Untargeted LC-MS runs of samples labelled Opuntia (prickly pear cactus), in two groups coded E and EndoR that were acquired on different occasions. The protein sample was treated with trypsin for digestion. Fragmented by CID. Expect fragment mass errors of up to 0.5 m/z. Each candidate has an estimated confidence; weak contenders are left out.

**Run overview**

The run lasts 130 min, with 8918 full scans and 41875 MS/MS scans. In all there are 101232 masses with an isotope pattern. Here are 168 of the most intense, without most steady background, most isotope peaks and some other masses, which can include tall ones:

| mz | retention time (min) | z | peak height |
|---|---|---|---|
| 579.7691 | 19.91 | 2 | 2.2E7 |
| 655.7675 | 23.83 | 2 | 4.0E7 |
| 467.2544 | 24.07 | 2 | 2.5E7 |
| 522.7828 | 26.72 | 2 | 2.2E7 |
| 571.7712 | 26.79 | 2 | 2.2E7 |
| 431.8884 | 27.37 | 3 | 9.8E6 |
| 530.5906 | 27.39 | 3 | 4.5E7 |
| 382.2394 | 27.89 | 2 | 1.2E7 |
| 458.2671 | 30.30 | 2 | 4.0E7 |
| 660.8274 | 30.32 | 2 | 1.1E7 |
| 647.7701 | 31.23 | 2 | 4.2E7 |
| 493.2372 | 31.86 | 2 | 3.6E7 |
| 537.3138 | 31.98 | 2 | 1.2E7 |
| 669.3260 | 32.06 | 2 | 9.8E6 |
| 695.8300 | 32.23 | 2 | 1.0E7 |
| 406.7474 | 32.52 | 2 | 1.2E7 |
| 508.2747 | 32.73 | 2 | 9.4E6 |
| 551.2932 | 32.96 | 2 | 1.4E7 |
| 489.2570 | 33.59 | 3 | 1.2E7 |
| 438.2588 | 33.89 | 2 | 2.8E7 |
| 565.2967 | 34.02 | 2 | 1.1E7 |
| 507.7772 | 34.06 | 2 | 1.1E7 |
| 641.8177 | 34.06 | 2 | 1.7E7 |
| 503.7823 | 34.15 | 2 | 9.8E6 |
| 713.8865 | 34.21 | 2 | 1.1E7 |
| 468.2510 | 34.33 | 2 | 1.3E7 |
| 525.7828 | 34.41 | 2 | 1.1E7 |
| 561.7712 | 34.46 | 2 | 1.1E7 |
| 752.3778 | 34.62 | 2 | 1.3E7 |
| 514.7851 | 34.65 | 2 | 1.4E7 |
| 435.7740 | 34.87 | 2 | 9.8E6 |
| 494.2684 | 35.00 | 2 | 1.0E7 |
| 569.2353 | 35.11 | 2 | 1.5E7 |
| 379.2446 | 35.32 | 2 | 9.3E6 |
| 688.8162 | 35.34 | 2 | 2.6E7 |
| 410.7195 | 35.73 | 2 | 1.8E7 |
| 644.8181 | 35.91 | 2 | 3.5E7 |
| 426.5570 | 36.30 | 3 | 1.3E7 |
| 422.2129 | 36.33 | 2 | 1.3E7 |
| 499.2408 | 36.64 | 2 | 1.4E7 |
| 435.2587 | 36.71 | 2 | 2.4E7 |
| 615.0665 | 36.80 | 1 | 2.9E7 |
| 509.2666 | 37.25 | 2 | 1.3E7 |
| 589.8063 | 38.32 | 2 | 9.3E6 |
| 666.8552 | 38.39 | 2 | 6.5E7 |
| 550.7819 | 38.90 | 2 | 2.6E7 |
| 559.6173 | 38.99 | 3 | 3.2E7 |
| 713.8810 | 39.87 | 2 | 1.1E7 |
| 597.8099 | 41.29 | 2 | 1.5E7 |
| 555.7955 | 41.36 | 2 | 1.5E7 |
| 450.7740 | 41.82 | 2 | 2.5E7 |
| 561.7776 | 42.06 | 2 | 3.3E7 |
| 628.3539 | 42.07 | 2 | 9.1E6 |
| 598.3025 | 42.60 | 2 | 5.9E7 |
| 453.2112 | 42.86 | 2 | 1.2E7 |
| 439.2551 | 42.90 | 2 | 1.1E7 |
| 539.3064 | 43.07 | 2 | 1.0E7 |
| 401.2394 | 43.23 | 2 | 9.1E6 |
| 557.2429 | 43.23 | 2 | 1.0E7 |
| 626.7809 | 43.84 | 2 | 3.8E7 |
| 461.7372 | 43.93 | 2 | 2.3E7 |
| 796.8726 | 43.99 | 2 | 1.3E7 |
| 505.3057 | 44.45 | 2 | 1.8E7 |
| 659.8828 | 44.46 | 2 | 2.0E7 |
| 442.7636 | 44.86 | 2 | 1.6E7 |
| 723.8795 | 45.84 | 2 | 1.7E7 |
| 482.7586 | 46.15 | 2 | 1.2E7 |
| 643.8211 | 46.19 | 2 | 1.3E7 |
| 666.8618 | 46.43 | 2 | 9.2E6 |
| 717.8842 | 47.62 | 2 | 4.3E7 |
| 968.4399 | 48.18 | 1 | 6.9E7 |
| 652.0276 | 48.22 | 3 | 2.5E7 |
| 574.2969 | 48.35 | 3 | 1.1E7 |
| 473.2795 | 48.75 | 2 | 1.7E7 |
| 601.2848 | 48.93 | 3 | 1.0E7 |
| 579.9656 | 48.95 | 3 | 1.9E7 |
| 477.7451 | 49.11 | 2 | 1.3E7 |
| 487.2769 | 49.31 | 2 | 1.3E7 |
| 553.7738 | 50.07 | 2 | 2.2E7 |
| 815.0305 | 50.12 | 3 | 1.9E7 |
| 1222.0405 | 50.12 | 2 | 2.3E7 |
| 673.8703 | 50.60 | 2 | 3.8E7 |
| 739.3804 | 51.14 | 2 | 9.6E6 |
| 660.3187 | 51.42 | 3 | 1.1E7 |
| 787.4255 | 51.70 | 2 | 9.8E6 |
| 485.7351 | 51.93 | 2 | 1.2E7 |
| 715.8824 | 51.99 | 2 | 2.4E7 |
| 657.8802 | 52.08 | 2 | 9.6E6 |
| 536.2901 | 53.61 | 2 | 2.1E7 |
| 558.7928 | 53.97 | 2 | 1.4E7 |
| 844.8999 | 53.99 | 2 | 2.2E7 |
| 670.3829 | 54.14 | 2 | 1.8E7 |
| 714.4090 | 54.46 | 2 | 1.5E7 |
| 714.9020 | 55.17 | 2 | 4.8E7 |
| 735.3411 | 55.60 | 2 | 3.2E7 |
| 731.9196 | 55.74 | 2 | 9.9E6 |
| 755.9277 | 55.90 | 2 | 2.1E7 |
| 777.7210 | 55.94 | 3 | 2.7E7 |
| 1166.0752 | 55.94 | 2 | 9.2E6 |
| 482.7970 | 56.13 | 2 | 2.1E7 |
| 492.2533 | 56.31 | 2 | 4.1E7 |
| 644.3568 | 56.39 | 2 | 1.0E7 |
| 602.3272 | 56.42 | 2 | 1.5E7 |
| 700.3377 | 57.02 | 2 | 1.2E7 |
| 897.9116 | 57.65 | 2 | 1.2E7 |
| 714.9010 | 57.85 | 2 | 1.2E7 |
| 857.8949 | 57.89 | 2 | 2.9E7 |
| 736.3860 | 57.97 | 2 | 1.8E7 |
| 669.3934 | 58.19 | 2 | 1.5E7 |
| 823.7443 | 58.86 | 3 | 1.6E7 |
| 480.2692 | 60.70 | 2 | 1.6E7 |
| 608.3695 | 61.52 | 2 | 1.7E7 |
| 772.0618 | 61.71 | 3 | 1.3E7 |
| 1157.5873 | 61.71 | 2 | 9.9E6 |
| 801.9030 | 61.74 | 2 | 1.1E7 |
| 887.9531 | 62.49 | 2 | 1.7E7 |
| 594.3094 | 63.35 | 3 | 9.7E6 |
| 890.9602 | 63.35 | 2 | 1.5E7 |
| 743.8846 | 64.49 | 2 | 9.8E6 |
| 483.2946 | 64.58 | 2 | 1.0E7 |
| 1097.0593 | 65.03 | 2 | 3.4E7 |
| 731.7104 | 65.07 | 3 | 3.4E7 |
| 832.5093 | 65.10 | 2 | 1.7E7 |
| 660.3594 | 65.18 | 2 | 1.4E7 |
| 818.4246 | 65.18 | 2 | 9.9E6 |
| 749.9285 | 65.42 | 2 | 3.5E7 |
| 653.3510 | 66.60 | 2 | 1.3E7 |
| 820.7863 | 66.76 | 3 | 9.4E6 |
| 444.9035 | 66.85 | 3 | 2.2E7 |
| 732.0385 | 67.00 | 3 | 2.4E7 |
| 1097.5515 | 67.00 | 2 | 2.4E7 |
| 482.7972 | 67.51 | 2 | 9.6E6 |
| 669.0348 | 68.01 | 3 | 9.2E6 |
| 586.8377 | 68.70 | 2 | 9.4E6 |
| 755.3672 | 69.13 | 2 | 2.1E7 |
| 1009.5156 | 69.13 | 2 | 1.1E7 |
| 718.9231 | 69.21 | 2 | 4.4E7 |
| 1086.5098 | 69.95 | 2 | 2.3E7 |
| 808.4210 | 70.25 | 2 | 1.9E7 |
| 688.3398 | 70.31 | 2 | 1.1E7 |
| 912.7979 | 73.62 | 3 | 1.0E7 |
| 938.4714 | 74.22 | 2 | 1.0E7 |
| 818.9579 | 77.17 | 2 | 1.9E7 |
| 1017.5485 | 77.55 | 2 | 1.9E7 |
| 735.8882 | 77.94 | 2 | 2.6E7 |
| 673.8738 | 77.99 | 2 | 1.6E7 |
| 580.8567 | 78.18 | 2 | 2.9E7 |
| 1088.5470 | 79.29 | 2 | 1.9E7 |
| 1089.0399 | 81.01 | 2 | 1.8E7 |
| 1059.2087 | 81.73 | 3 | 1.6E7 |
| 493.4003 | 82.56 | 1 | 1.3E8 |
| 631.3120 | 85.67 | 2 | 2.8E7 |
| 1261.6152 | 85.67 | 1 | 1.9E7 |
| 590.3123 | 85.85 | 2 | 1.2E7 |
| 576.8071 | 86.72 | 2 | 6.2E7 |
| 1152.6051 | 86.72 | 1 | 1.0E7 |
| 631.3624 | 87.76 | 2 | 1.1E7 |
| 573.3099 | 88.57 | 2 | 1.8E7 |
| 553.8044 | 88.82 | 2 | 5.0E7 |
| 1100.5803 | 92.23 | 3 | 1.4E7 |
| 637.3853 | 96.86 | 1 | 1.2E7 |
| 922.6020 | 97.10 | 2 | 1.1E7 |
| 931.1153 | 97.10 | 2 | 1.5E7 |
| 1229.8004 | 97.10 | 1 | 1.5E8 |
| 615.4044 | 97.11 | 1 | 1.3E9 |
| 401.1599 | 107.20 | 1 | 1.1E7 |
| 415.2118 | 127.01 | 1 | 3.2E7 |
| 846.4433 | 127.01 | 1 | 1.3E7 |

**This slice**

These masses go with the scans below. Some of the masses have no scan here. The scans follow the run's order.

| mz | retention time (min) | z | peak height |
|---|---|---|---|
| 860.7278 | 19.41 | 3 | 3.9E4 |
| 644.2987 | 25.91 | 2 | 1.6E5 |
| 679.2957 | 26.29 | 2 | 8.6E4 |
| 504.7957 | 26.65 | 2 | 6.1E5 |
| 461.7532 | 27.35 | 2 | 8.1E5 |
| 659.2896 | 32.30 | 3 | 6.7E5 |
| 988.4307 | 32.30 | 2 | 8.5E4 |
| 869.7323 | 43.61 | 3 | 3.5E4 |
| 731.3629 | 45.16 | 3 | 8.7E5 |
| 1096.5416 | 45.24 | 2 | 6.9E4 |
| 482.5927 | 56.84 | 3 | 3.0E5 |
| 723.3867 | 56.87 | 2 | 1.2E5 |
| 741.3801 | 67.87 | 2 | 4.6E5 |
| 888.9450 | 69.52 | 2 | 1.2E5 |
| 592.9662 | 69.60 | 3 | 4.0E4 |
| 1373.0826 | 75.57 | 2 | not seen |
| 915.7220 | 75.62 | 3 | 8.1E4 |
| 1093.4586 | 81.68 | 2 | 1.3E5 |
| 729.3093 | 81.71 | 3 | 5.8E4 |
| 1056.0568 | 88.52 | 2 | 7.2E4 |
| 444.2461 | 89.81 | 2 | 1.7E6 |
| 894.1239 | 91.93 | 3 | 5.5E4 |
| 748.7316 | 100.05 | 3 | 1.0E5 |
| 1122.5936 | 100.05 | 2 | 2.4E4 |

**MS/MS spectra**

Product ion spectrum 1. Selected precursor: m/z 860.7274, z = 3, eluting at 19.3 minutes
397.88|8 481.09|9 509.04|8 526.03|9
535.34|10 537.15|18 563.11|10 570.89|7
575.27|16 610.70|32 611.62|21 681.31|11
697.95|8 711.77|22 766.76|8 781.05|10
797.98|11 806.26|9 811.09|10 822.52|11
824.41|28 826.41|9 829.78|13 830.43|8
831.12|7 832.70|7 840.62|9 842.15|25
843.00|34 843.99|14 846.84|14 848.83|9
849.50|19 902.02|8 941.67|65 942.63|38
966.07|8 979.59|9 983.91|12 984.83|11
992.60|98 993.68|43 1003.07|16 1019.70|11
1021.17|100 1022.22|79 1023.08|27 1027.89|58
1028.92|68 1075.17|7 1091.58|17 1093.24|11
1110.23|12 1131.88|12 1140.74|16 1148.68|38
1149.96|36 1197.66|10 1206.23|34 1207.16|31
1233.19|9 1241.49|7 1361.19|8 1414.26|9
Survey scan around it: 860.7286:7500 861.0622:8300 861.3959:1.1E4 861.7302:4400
Assignment: PADNQATGSGSTASDAKPSGQDTSTTK
Confidence in the match: very high
Fragment ions:
1021.17: y10
992.60: y21++
1022.22: y10 M+1
941.67: y20++
1027.89: y22++
1148.68: y24++
1206.23: y25++
610.70: y12++
842.15: b9
711.77: y14++
537.15: y5
575.27: y11++
797.98: y16++
526.03: b5
509.04: b5-NH3
397.88: b4
570.89: b13-H2O++

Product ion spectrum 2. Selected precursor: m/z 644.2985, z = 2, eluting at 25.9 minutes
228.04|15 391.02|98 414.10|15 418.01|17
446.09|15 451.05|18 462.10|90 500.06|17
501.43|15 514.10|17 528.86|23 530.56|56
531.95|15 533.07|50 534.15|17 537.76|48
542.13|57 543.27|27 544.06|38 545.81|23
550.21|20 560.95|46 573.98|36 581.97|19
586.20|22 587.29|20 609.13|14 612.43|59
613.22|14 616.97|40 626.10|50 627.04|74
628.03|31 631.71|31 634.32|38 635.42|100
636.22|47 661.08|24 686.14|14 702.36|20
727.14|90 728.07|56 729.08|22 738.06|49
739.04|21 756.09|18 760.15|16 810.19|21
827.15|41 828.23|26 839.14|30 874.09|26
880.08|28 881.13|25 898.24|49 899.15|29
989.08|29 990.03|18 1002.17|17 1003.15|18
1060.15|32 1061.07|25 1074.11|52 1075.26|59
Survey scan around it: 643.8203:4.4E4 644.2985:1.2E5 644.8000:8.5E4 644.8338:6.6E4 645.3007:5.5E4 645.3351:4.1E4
Assignment: NLADM(+15.99)PPDEAAK
Confidence in the match: very high
Fragment ions:
635.42: parent-H2O++
727.14: y7
530.56: y10++
728.07: y7 M+1
533.07: y5
560.95: b5
544.06: b5-NH3
1060.15: y10
989.08: y9
874.09: y8
1061.07: y10 M+1
990.03: y9 M+1
534.15: y5 M+1
418.01: y4
228.04: b2
414.10: b4

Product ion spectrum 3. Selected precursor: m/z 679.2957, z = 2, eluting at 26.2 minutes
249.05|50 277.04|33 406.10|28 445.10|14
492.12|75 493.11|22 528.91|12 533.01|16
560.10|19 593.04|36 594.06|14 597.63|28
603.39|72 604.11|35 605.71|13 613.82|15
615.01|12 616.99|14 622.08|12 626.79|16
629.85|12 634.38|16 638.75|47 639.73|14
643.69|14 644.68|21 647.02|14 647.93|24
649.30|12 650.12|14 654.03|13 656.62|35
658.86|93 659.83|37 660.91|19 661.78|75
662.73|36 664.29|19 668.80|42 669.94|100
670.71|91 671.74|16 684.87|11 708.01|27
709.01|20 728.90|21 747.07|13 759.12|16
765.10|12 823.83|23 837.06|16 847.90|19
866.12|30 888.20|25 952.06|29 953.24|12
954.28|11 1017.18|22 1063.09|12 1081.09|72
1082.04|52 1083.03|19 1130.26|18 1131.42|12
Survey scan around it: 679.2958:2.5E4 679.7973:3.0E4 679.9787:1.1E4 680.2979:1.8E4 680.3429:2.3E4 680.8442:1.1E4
Assignment: YLEDEDTPTM(+15.99)K
Confidence in the match: very high
Fragment ions:
669.94: parent-H2O++
492.12: y4
1081.09: y9
1082.04: y9 M+1
249.05: a2
593.04: y5
277.04: b2
866.12: b7
952.06: y8
597.63: y10++
406.10: b3
708.01: y6
837.06: y7
594.06: y5 M+1
650.12: b5
747.07: b6-H2O
953.24: y8 M+1
765.10: b6

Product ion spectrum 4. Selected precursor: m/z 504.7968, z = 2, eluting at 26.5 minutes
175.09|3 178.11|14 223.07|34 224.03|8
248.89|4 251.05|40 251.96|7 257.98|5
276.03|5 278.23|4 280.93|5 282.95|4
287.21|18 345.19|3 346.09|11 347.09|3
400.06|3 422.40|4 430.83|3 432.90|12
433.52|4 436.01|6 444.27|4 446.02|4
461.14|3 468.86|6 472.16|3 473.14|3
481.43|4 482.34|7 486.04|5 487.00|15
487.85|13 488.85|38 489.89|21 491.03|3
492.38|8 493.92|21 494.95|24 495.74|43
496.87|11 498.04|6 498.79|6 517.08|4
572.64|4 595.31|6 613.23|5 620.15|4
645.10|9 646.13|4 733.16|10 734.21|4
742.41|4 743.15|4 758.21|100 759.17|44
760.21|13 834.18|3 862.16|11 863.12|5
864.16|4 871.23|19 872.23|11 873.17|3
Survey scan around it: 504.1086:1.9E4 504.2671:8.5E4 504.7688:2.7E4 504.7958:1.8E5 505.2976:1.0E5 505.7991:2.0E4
Assignment: HILQQLEK
Confidence in the match: very high
Fragment ions:
758.21: y6
759.17: y6 M+1
495.74: parent-H2O++
251.05: b2
223.07: a2
871.23: y7
872.23: y7 M+1
862.16: b7
346.09: b3-H2O
733.16: b6
645.10: y5
257.98: y2-H2O
276.03: y2
863.12: b7 M+1
646.13: y5 M+1
517.08: y4
620.15: b5
734.21: b6 M+1

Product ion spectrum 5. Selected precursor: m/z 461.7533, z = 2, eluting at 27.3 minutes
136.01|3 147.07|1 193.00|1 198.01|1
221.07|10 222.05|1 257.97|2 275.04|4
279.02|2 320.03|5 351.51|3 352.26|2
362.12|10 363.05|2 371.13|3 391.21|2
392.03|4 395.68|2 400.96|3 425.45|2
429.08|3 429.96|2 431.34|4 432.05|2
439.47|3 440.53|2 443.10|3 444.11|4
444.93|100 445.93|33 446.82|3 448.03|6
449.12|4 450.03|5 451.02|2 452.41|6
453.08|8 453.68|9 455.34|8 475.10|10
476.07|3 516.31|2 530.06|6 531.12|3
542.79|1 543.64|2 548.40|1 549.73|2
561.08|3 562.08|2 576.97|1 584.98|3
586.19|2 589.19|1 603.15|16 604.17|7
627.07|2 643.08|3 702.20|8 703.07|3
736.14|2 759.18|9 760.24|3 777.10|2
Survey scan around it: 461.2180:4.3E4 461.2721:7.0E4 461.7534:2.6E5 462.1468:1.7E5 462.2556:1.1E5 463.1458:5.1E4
Assignment: YGVQLSQK
Confidence in the match: very high
Fragment ions:
603.15: y5
221.07: b2
475.10: y4
362.12: y3
759.18: y7 or b7-NH3
453.68: parent-NH3++
702.20: y6
604.17: y5 M+1
448.03: b4
320.03: b3
275.04: y2
351.51: y6++
561.08: b5
703.07: y6 M+1
476.07: y4 M+1
363.05: y3 M+1

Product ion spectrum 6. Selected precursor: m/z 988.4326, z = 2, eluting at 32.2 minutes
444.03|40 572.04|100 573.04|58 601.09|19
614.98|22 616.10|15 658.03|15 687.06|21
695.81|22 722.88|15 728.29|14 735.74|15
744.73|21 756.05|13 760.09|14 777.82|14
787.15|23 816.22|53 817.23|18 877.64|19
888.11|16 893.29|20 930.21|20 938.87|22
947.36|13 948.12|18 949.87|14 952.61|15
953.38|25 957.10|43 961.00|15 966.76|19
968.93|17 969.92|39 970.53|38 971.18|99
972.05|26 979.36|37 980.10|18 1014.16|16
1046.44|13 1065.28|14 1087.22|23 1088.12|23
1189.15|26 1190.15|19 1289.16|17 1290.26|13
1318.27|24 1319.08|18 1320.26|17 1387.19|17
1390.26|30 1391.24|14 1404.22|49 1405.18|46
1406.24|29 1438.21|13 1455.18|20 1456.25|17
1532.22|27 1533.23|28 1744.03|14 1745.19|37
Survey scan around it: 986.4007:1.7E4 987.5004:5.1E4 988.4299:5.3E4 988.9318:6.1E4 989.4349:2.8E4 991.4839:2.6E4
Assignment: FGQTSHETTGGWDGAPDGR
Confidence in the match: very high
Fragment ions:
572.04: y6
971.18: b9-H2O
1404.22: b13
1405.18: b13 M+1
444.03: y4
979.36: parent-H2O++
1533.23: b15 M+1
1532.22: b15
1189.15: y12
972.05: b9-H2O M+1
1318.27: y13
787.15: b7
687.06: y7
930.21: y9
1455.18: y14
1190.15: y12 M+1
1319.08: y13 M+1
1456.25: y14 M+1
1289.16: b12
1387.19: b13-NH3
888.11: b8
658.03: b6
728.29: y14++
1290.26: b12 M+1

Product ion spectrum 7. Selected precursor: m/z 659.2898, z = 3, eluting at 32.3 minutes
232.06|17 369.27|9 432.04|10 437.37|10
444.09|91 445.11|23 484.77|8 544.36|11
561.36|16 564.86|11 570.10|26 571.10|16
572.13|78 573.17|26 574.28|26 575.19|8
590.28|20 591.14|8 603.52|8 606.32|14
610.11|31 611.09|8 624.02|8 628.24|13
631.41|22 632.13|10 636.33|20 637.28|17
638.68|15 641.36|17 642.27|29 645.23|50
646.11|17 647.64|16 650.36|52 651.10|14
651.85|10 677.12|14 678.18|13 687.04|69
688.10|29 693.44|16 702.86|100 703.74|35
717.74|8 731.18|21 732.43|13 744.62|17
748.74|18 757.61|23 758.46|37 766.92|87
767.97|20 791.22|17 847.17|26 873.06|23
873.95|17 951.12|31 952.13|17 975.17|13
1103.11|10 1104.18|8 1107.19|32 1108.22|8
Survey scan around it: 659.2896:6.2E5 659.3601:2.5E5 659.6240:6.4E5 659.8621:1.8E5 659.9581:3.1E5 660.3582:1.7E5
The same neutral mass as scan 6, in a different charge state and at about the same time. The peaks in common include scan 6's y4, y6 and y7.
Assignment: FGQTSHETTGGWDGAPDGR
Confidence in the match: high
Fragment ions:
702.86: b13++
444.09: y4
766.92: b15++
572.13: y6
687.04: y7
645.23: b12++
610.11: y18+++
688.10: y7 M+1
573.17: y6 M+1
873.06: y8 or b17++
445.11: y4 M+1
731.18: b14++
636.33: b12-H2O++
232.06: y2
1103.11: b11
1104.18: b11 M+1

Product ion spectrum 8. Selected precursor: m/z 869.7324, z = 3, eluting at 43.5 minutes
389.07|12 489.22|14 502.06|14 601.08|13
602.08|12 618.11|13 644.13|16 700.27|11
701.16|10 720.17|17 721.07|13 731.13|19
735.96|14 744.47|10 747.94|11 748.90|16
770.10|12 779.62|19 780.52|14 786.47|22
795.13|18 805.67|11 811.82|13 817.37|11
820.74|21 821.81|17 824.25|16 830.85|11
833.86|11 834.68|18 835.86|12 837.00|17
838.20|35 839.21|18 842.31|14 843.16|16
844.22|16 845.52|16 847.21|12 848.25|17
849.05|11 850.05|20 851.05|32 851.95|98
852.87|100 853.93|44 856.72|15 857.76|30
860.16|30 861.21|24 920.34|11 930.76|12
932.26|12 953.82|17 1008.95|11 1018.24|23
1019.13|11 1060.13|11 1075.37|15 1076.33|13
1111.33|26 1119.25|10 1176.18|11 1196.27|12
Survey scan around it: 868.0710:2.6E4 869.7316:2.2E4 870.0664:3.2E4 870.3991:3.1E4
Assignment: EQEADQSNFRDPATSAELEVQDK
Confidence in the match: very high
Fragment ions:
860.16: y7
1018.24: y9
731.13: y6
779.62: y14++
795.13: b14++
953.82: y17++
843.16: y7-NH3
644.13: y12++
1075.37: y19++
489.22: y4
618.11: y5
770.10: b7-H2O
1019.13: y9 M+1
1119.25: y10

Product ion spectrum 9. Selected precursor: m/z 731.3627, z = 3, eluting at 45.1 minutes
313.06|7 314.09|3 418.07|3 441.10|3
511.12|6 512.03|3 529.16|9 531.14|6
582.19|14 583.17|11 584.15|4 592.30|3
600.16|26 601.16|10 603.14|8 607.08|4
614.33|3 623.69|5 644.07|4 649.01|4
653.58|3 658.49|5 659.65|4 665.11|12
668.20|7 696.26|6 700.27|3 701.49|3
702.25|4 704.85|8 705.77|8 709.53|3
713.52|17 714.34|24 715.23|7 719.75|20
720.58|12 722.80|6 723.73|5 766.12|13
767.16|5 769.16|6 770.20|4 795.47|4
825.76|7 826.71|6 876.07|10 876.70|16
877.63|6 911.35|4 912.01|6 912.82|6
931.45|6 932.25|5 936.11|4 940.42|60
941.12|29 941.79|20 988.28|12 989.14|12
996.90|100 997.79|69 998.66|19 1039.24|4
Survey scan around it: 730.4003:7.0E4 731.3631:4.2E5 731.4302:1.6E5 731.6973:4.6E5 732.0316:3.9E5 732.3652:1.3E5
Assignment: AQLGATLNHYNNEYGNAITK
Confidence in the match: very high
Fragment ions:
996.90: y18++
940.42: y17++
714.34: b13++
876.70: y15++
665.11: y18+++
529.16: y5-NH3
313.06: b3
912.01: y16++
795.47: b14++
592.30: b11++
441.10: b5

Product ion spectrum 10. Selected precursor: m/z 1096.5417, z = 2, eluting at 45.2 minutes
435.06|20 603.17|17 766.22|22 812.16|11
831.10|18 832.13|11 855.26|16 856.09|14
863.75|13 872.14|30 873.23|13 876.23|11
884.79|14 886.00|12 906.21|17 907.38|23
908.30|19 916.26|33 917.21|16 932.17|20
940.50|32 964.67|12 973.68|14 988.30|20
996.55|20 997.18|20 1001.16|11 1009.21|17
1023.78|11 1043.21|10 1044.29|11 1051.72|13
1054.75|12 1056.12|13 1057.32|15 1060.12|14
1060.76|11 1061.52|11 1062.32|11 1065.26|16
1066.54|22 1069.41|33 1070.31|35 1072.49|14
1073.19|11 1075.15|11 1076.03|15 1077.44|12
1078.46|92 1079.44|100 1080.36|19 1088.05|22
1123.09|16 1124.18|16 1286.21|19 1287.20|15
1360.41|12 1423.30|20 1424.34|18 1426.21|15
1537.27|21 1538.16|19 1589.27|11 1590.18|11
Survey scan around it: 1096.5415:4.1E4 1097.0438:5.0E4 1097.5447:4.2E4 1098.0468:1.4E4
Assignment: AQLGATLNHYNNEYGNAITK
Confidence in the match: very high
Fragment ions:
1069.41: b10
916.26: b17++
940.50: y17++
766.22: y7
1537.27: y13
1423.30: y12
1286.21: y11
1538.16: y13 M+1
1424.34: y12 M+1
1009.21: y9
906.21: b9
603.17: y6
1287.20: y11 M+1
876.23: y15++
1060.76: y19++

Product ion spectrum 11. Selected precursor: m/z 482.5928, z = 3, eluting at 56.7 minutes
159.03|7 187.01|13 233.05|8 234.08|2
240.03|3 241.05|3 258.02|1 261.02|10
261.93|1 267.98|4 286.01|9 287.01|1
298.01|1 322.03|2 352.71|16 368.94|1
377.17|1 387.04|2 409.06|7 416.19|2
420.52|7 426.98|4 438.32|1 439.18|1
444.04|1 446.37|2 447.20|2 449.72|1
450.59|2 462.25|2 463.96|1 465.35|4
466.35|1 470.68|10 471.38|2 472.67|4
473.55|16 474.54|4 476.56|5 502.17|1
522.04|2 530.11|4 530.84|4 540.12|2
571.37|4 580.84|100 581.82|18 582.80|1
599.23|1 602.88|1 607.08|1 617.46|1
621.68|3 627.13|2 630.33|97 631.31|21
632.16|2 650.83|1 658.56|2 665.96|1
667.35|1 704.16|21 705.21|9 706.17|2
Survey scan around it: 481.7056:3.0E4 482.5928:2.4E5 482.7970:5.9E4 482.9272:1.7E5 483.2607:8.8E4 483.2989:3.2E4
Assignment: DAVTDLSLHYLAK
Confidence in the match: high
Fragment ions:
580.84: y10++
630.33: y11++
187.01: b2
286.01: b3
159.03: a2
472.67: y8++
416.19: y7++

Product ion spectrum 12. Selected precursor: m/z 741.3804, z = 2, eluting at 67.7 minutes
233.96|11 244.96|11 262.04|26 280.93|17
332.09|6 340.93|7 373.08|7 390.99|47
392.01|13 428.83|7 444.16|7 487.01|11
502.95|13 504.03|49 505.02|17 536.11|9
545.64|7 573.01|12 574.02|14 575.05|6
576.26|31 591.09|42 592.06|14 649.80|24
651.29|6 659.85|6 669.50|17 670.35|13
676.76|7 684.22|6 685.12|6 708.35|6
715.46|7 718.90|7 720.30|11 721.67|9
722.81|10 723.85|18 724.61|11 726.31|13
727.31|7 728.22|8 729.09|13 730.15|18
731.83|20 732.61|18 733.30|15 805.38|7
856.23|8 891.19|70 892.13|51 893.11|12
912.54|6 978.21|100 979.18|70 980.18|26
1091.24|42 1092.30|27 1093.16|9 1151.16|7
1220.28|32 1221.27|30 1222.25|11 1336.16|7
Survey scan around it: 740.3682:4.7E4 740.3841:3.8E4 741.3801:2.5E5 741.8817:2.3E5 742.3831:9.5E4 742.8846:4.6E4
Assignment: NFELSPEEYILK
Confidence in the match: very high
Fragment ions:
978.21: y8
979.18: y8 M+1
891.19: y7
892.13: y7 M+1
504.03: b4
390.99: b3
591.09: b5
1091.24: y9
1220.28: y10
1221.27: y10 M+1
262.04: b2
505.02: b4 M+1
592.06: b5 M+1
574.02: b5-NH3
392.01: b3 M+1
573.01: b5-H2O
244.96: b2-NH3
233.96: a2
487.01: b4-NH3
536.11: y4
373.08: y3
684.22: y11++
575.05: b5-NH3 M+1

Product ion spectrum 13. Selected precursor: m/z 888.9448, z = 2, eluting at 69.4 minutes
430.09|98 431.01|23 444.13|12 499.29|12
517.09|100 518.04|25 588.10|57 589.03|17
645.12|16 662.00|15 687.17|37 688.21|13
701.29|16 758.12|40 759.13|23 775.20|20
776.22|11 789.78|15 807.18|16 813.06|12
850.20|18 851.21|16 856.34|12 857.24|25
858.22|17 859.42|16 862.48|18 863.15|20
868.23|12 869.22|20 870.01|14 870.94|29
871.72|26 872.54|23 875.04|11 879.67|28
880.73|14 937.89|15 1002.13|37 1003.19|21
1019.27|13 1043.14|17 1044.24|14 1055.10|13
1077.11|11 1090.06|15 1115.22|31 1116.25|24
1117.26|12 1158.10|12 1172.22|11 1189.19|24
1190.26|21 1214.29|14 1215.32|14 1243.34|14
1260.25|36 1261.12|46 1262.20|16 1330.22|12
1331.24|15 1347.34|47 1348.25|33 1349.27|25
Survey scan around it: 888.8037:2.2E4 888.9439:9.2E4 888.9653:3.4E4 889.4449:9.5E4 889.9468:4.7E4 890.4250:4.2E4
Assignment: MNVAFVLDEGLASPGEK
Confidence in the match: very high
Fragment ions:
517.09: y5
430.09: y4
588.10: y6
1347.34: b13
758.12: y8
1002.13: y10
1260.25: b12
1348.25: b13 M+1
1115.22: y11
879.67: parent-H2O++
518.04: y5 M+1
1189.19: b11
1116.25: y11 M+1
759.13: y8 M+1
431.01: y4 M+1
1003.19: y10 M+1
1190.26: b11 M+1
775.20: b7
589.03: y6 M+1
645.12: b6-NH3
701.29: y7
662.00: b6
1214.29: y12
1243.34: b12-NH3
1019.27: b9
444.13: y9++
1172.22: b11-NH3
776.22: b7 M+1

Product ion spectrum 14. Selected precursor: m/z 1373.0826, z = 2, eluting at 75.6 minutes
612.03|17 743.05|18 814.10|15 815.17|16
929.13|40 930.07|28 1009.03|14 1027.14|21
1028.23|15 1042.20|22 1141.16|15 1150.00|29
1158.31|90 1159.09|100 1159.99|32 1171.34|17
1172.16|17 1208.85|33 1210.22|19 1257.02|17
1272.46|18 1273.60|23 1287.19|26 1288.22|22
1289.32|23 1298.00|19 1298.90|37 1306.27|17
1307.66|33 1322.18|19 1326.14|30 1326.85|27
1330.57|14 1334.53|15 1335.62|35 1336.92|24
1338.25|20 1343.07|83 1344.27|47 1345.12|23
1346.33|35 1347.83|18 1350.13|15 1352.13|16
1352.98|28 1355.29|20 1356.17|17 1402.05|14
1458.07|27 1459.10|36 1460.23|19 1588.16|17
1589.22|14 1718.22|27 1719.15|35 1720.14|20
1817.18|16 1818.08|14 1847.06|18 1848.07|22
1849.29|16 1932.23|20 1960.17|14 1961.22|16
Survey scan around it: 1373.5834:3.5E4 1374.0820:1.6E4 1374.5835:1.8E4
Assignment: AEQTPEELEMEDGDEIDAMLHQTGG
Confidence in the match: very high
Fragment ions:
1158.31: b10
929.13: y9
1459.10: b13
1335.62: b24++
1719.15: y16 M+1
1208.85: y22++
930.07: y9 M+1
1718.22: y16
1287.19: b11
1042.20: y10
1288.22: b11 M+1
1027.14: b9
1460.23: b13 M+1
743.05: y7
1171.34: y11
612.03: y6
814.10: y8
1028.23: b9 M+1
1141.16: b10-NH3
1009.03: b9-H2O

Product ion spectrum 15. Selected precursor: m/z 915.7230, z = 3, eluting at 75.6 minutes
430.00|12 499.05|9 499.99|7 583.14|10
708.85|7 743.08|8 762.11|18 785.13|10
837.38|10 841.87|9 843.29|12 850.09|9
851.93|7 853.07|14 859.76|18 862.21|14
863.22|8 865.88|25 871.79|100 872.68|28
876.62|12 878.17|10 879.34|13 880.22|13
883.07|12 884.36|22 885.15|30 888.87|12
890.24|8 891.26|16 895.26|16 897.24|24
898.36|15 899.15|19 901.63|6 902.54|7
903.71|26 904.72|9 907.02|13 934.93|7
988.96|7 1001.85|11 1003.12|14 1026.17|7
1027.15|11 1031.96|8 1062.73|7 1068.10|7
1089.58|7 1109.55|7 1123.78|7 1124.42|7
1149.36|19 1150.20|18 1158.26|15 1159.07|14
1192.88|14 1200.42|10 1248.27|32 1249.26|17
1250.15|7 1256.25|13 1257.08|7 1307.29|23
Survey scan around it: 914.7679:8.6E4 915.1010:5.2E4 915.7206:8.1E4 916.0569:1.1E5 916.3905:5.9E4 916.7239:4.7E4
Assignment: AEQTPEELEMEDGDEIDAMLHQTGG
Confidence in the match: high
Fragment ions:
1307.29: b23++
859.76: y16++
1192.88: b21++
430.00: b4
1001.85: b18++
499.05: y5

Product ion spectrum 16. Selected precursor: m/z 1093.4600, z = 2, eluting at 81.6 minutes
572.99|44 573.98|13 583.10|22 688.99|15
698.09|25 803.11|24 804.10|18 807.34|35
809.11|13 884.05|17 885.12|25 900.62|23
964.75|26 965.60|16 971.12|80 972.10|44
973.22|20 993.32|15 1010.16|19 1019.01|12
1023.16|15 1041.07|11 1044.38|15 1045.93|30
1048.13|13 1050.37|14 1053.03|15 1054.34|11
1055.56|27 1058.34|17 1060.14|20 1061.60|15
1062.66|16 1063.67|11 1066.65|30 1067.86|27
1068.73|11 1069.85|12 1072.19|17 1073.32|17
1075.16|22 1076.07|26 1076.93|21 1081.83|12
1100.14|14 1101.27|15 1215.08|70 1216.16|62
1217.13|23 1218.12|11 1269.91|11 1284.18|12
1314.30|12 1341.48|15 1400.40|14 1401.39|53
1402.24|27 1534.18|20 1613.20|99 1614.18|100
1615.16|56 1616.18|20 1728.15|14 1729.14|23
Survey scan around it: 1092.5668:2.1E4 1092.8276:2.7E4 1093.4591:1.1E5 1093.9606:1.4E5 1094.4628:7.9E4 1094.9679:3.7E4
Assignment: AWEADPDSVDESWDNFFR
Confidence in the match: very high
Fragment ions:
1614.18: y13 M+1
1613.20: y13
971.12: y7 or b9
1215.08: y9 or b11
1401.39: y11
572.99: b5
807.34: y13++
1402.24: y11 M+1
964.75: y16++
698.09: y5
583.10: y4
884.05: y6
1100.14: y8
573.98: b5 M+1
1284.18: b12-H2O
1314.30: y10

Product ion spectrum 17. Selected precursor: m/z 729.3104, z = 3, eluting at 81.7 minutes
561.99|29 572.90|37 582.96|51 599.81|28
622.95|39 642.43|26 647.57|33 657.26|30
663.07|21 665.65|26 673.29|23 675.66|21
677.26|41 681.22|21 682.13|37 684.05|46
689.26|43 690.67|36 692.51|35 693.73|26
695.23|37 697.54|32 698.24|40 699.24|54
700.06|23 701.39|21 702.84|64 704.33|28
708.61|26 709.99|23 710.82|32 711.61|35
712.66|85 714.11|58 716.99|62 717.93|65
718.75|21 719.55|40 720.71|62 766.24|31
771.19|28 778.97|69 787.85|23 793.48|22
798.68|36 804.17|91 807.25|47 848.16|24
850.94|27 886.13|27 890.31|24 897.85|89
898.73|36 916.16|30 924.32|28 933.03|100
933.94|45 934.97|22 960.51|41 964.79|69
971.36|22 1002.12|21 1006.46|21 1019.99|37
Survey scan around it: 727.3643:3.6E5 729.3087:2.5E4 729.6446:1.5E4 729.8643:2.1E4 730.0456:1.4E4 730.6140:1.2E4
Same neutral mass as scan 16, at another charge and at about the same time. Shared peaks include scan 16's y5, y13++ and y16++.
Assignment: AWEADPDSVDESWDNFFR
Confidence in the match: high
Fragment ions:
933.03: b16++
964.79: y16++
807.25: y13++
698.24: y5
793.48: b14-H2O++
971.36: y7 or b9
1006.46: b17++
701.39: y11++

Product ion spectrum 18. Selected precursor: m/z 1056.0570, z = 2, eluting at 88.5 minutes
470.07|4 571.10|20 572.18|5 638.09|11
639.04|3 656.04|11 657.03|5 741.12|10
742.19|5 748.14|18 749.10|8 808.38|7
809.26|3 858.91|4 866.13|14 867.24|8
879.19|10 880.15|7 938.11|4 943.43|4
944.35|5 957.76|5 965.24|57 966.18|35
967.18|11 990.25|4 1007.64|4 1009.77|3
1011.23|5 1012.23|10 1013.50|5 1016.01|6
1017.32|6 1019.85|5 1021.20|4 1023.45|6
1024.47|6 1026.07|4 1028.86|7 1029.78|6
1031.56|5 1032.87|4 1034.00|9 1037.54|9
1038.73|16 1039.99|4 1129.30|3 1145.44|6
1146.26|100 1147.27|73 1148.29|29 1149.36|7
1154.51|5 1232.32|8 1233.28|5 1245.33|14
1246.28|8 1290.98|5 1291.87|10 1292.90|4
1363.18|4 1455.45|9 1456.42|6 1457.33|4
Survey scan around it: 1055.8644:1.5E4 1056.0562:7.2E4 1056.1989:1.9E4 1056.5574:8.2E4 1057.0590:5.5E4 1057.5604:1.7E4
Assignment: (-17.03)-QIGITC(+57.02)PIVPGIMPINNYK
Confidence in the match: high
Fragment ions:
1146.26: y10
1147.27: y10 M+1
965.24: b9
966.18: b9 M+1
748.14: y6
1245.33: y11
866.13: b8
638.09: b6-H2O
656.04: b6
879.19: y7
1455.45: y13
1232.32: b12
1246.28: y11 M+1
867.24: b8 M+1
749.10: y6 M+1
880.15: y7 M+1
1456.42: y13 M+1
1233.28: b12 M+1
657.03: b6 M+1
1129.30: y10-NH3

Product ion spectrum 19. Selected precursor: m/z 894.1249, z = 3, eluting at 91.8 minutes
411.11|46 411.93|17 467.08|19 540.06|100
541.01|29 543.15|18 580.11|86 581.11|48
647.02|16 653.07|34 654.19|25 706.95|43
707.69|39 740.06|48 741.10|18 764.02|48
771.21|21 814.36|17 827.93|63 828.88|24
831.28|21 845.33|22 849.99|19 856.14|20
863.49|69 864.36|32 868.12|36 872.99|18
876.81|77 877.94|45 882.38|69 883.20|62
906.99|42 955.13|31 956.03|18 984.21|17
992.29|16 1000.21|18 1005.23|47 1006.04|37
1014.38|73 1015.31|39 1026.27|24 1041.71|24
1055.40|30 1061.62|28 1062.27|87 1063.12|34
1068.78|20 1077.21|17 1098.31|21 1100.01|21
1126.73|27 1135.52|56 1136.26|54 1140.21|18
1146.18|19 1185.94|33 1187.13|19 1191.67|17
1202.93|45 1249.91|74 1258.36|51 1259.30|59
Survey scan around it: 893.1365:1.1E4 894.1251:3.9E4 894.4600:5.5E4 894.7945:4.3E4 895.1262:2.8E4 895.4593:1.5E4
Assignment: APAGAVIPFGSMELALEASQSLETYK
Confidence in the match: high
Fragment ions:
540.06: y4
580.11: b7
1014.38: b21++
863.49: b18++
827.93: b17++
1135.52: b23++
740.06: y6
411.11: y3
706.95: b15++
906.99: b19++
868.12: y7
653.07: y5
1185.94: b24++
955.13: y8
541.01: y4 M+1
1026.27: y9
467.08: b6
956.03: y8 M+1
741.10: y6 M+1
411.93: y3 M+1

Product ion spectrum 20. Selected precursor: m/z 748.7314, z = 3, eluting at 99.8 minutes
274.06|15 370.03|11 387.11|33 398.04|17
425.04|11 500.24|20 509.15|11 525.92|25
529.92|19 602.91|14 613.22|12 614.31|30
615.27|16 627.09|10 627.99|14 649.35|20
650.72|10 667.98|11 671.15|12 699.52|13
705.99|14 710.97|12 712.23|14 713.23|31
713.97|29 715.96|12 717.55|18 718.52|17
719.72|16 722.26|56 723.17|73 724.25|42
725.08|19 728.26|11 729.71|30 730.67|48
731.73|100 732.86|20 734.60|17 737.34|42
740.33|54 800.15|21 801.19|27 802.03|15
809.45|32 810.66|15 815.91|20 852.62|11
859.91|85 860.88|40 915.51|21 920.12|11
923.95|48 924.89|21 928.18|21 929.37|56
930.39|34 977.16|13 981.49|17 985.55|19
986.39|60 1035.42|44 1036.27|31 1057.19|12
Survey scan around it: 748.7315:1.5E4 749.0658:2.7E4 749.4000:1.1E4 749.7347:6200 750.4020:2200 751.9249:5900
Assignment: GNLLQTIGDQFEQWNLLVR
Confidence in the match: moderate
Lower-ranked matches: GNLLQTIGDQFEQWNILVR [very low]
The sequence fits with Ile and with Leu.
Fragment ions under the best match:
859.91: y14++
723.17: b13++
986.39: b17++
929.37: b16++
722.26: b7-H2O
740.33: b7
923.95: y15++
1035.42: b18++
387.11: y3
809.45: y13++
614.31: y5
500.24: y4
815.91: b14++
398.04: b4
615.27: y5 M+1
274.06: y2
602.91: y9++
509.15: b5-NH3

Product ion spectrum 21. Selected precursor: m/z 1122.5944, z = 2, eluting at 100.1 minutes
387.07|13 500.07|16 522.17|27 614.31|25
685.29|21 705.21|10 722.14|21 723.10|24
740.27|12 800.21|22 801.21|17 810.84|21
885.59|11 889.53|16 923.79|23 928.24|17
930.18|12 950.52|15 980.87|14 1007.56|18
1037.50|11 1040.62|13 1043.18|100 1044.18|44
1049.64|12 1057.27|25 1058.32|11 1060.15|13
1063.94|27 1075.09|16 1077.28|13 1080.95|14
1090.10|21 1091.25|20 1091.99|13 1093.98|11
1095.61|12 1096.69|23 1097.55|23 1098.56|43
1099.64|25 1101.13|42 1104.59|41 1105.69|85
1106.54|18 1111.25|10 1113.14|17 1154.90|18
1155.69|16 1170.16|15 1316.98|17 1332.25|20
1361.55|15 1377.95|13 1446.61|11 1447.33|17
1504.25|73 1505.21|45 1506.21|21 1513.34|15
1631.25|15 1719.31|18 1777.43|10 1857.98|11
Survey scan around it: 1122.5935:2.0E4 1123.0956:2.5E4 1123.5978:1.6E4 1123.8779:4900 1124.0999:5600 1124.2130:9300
Assignment: GNLLQTIGDQFEQWNLLVR
Confidence in the match: moderate
Lower-ranked matches: GNLLQTIGDQFEQWNILVR [very low]
The sequence fits with Ile and with Leu.
Fragment ions under the best match:
1057.27: y8
614.31: y5
723.10: b7-NH3
923.79: y15++
800.21: y6
722.14: b7-H2O
1332.25: y10
1447.33: y11
928.24: y7
500.07: y4
387.07: y3
740.27: b7
1093.98: y18++
1058.32: y8 M+1

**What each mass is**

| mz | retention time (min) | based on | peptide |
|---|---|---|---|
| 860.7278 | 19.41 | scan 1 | PADNQATGSGSTASDAKPSGQDTSTTK |
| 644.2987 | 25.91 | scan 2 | NLADM(+15.99)PPDEAAK |
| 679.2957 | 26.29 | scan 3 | YLEDEDTPTM(+15.99)K |
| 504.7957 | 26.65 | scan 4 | HILQQLEK |
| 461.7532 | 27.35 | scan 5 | YGVQLSQK |
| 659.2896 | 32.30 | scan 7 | FGQTSHETTGGWDGAPDGR |
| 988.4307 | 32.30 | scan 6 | FGQTSHETTGGWDGAPDGR |
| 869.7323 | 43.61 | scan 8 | EQEADQSNFRDPATSAELEVQDK |
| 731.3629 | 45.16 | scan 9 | AQLGATLNHYNNEYGNAITK |
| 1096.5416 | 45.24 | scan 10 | AQLGATLNHYNNEYGNAITK |
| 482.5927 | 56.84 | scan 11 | DAVTDLSLHYLAK |
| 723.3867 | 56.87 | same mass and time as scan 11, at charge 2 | DAVTDLSLHYLAK |
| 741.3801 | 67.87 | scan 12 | NFELSPEEYILK |
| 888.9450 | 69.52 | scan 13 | MNVAFVLDEGLASPGEK |
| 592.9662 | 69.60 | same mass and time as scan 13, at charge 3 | MNVAFVLDEGLASPGEK |
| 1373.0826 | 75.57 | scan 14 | AEQTPEELEMEDGDEIDAMLHQTGG |
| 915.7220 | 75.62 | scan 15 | AEQTPEELEMEDGDEIDAMLHQTGG |
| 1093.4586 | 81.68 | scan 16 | AWEADPDSVDESWDNFFR |
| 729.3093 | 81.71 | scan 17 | AWEADPDSVDESWDNFFR |
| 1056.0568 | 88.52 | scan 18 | (-17.03)-QIGITC(+57.02)PIVPGIMPINNYK |
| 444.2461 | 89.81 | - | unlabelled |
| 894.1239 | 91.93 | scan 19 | APAGAVIPFGSMELALEASQSLETYK |
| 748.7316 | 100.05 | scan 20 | GNLLQTIGDQFEQWNLLVR (I or L uncertain) |
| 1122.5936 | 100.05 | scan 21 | GNLLQTIGDQFEQWNLLVR (I or L uncertain) |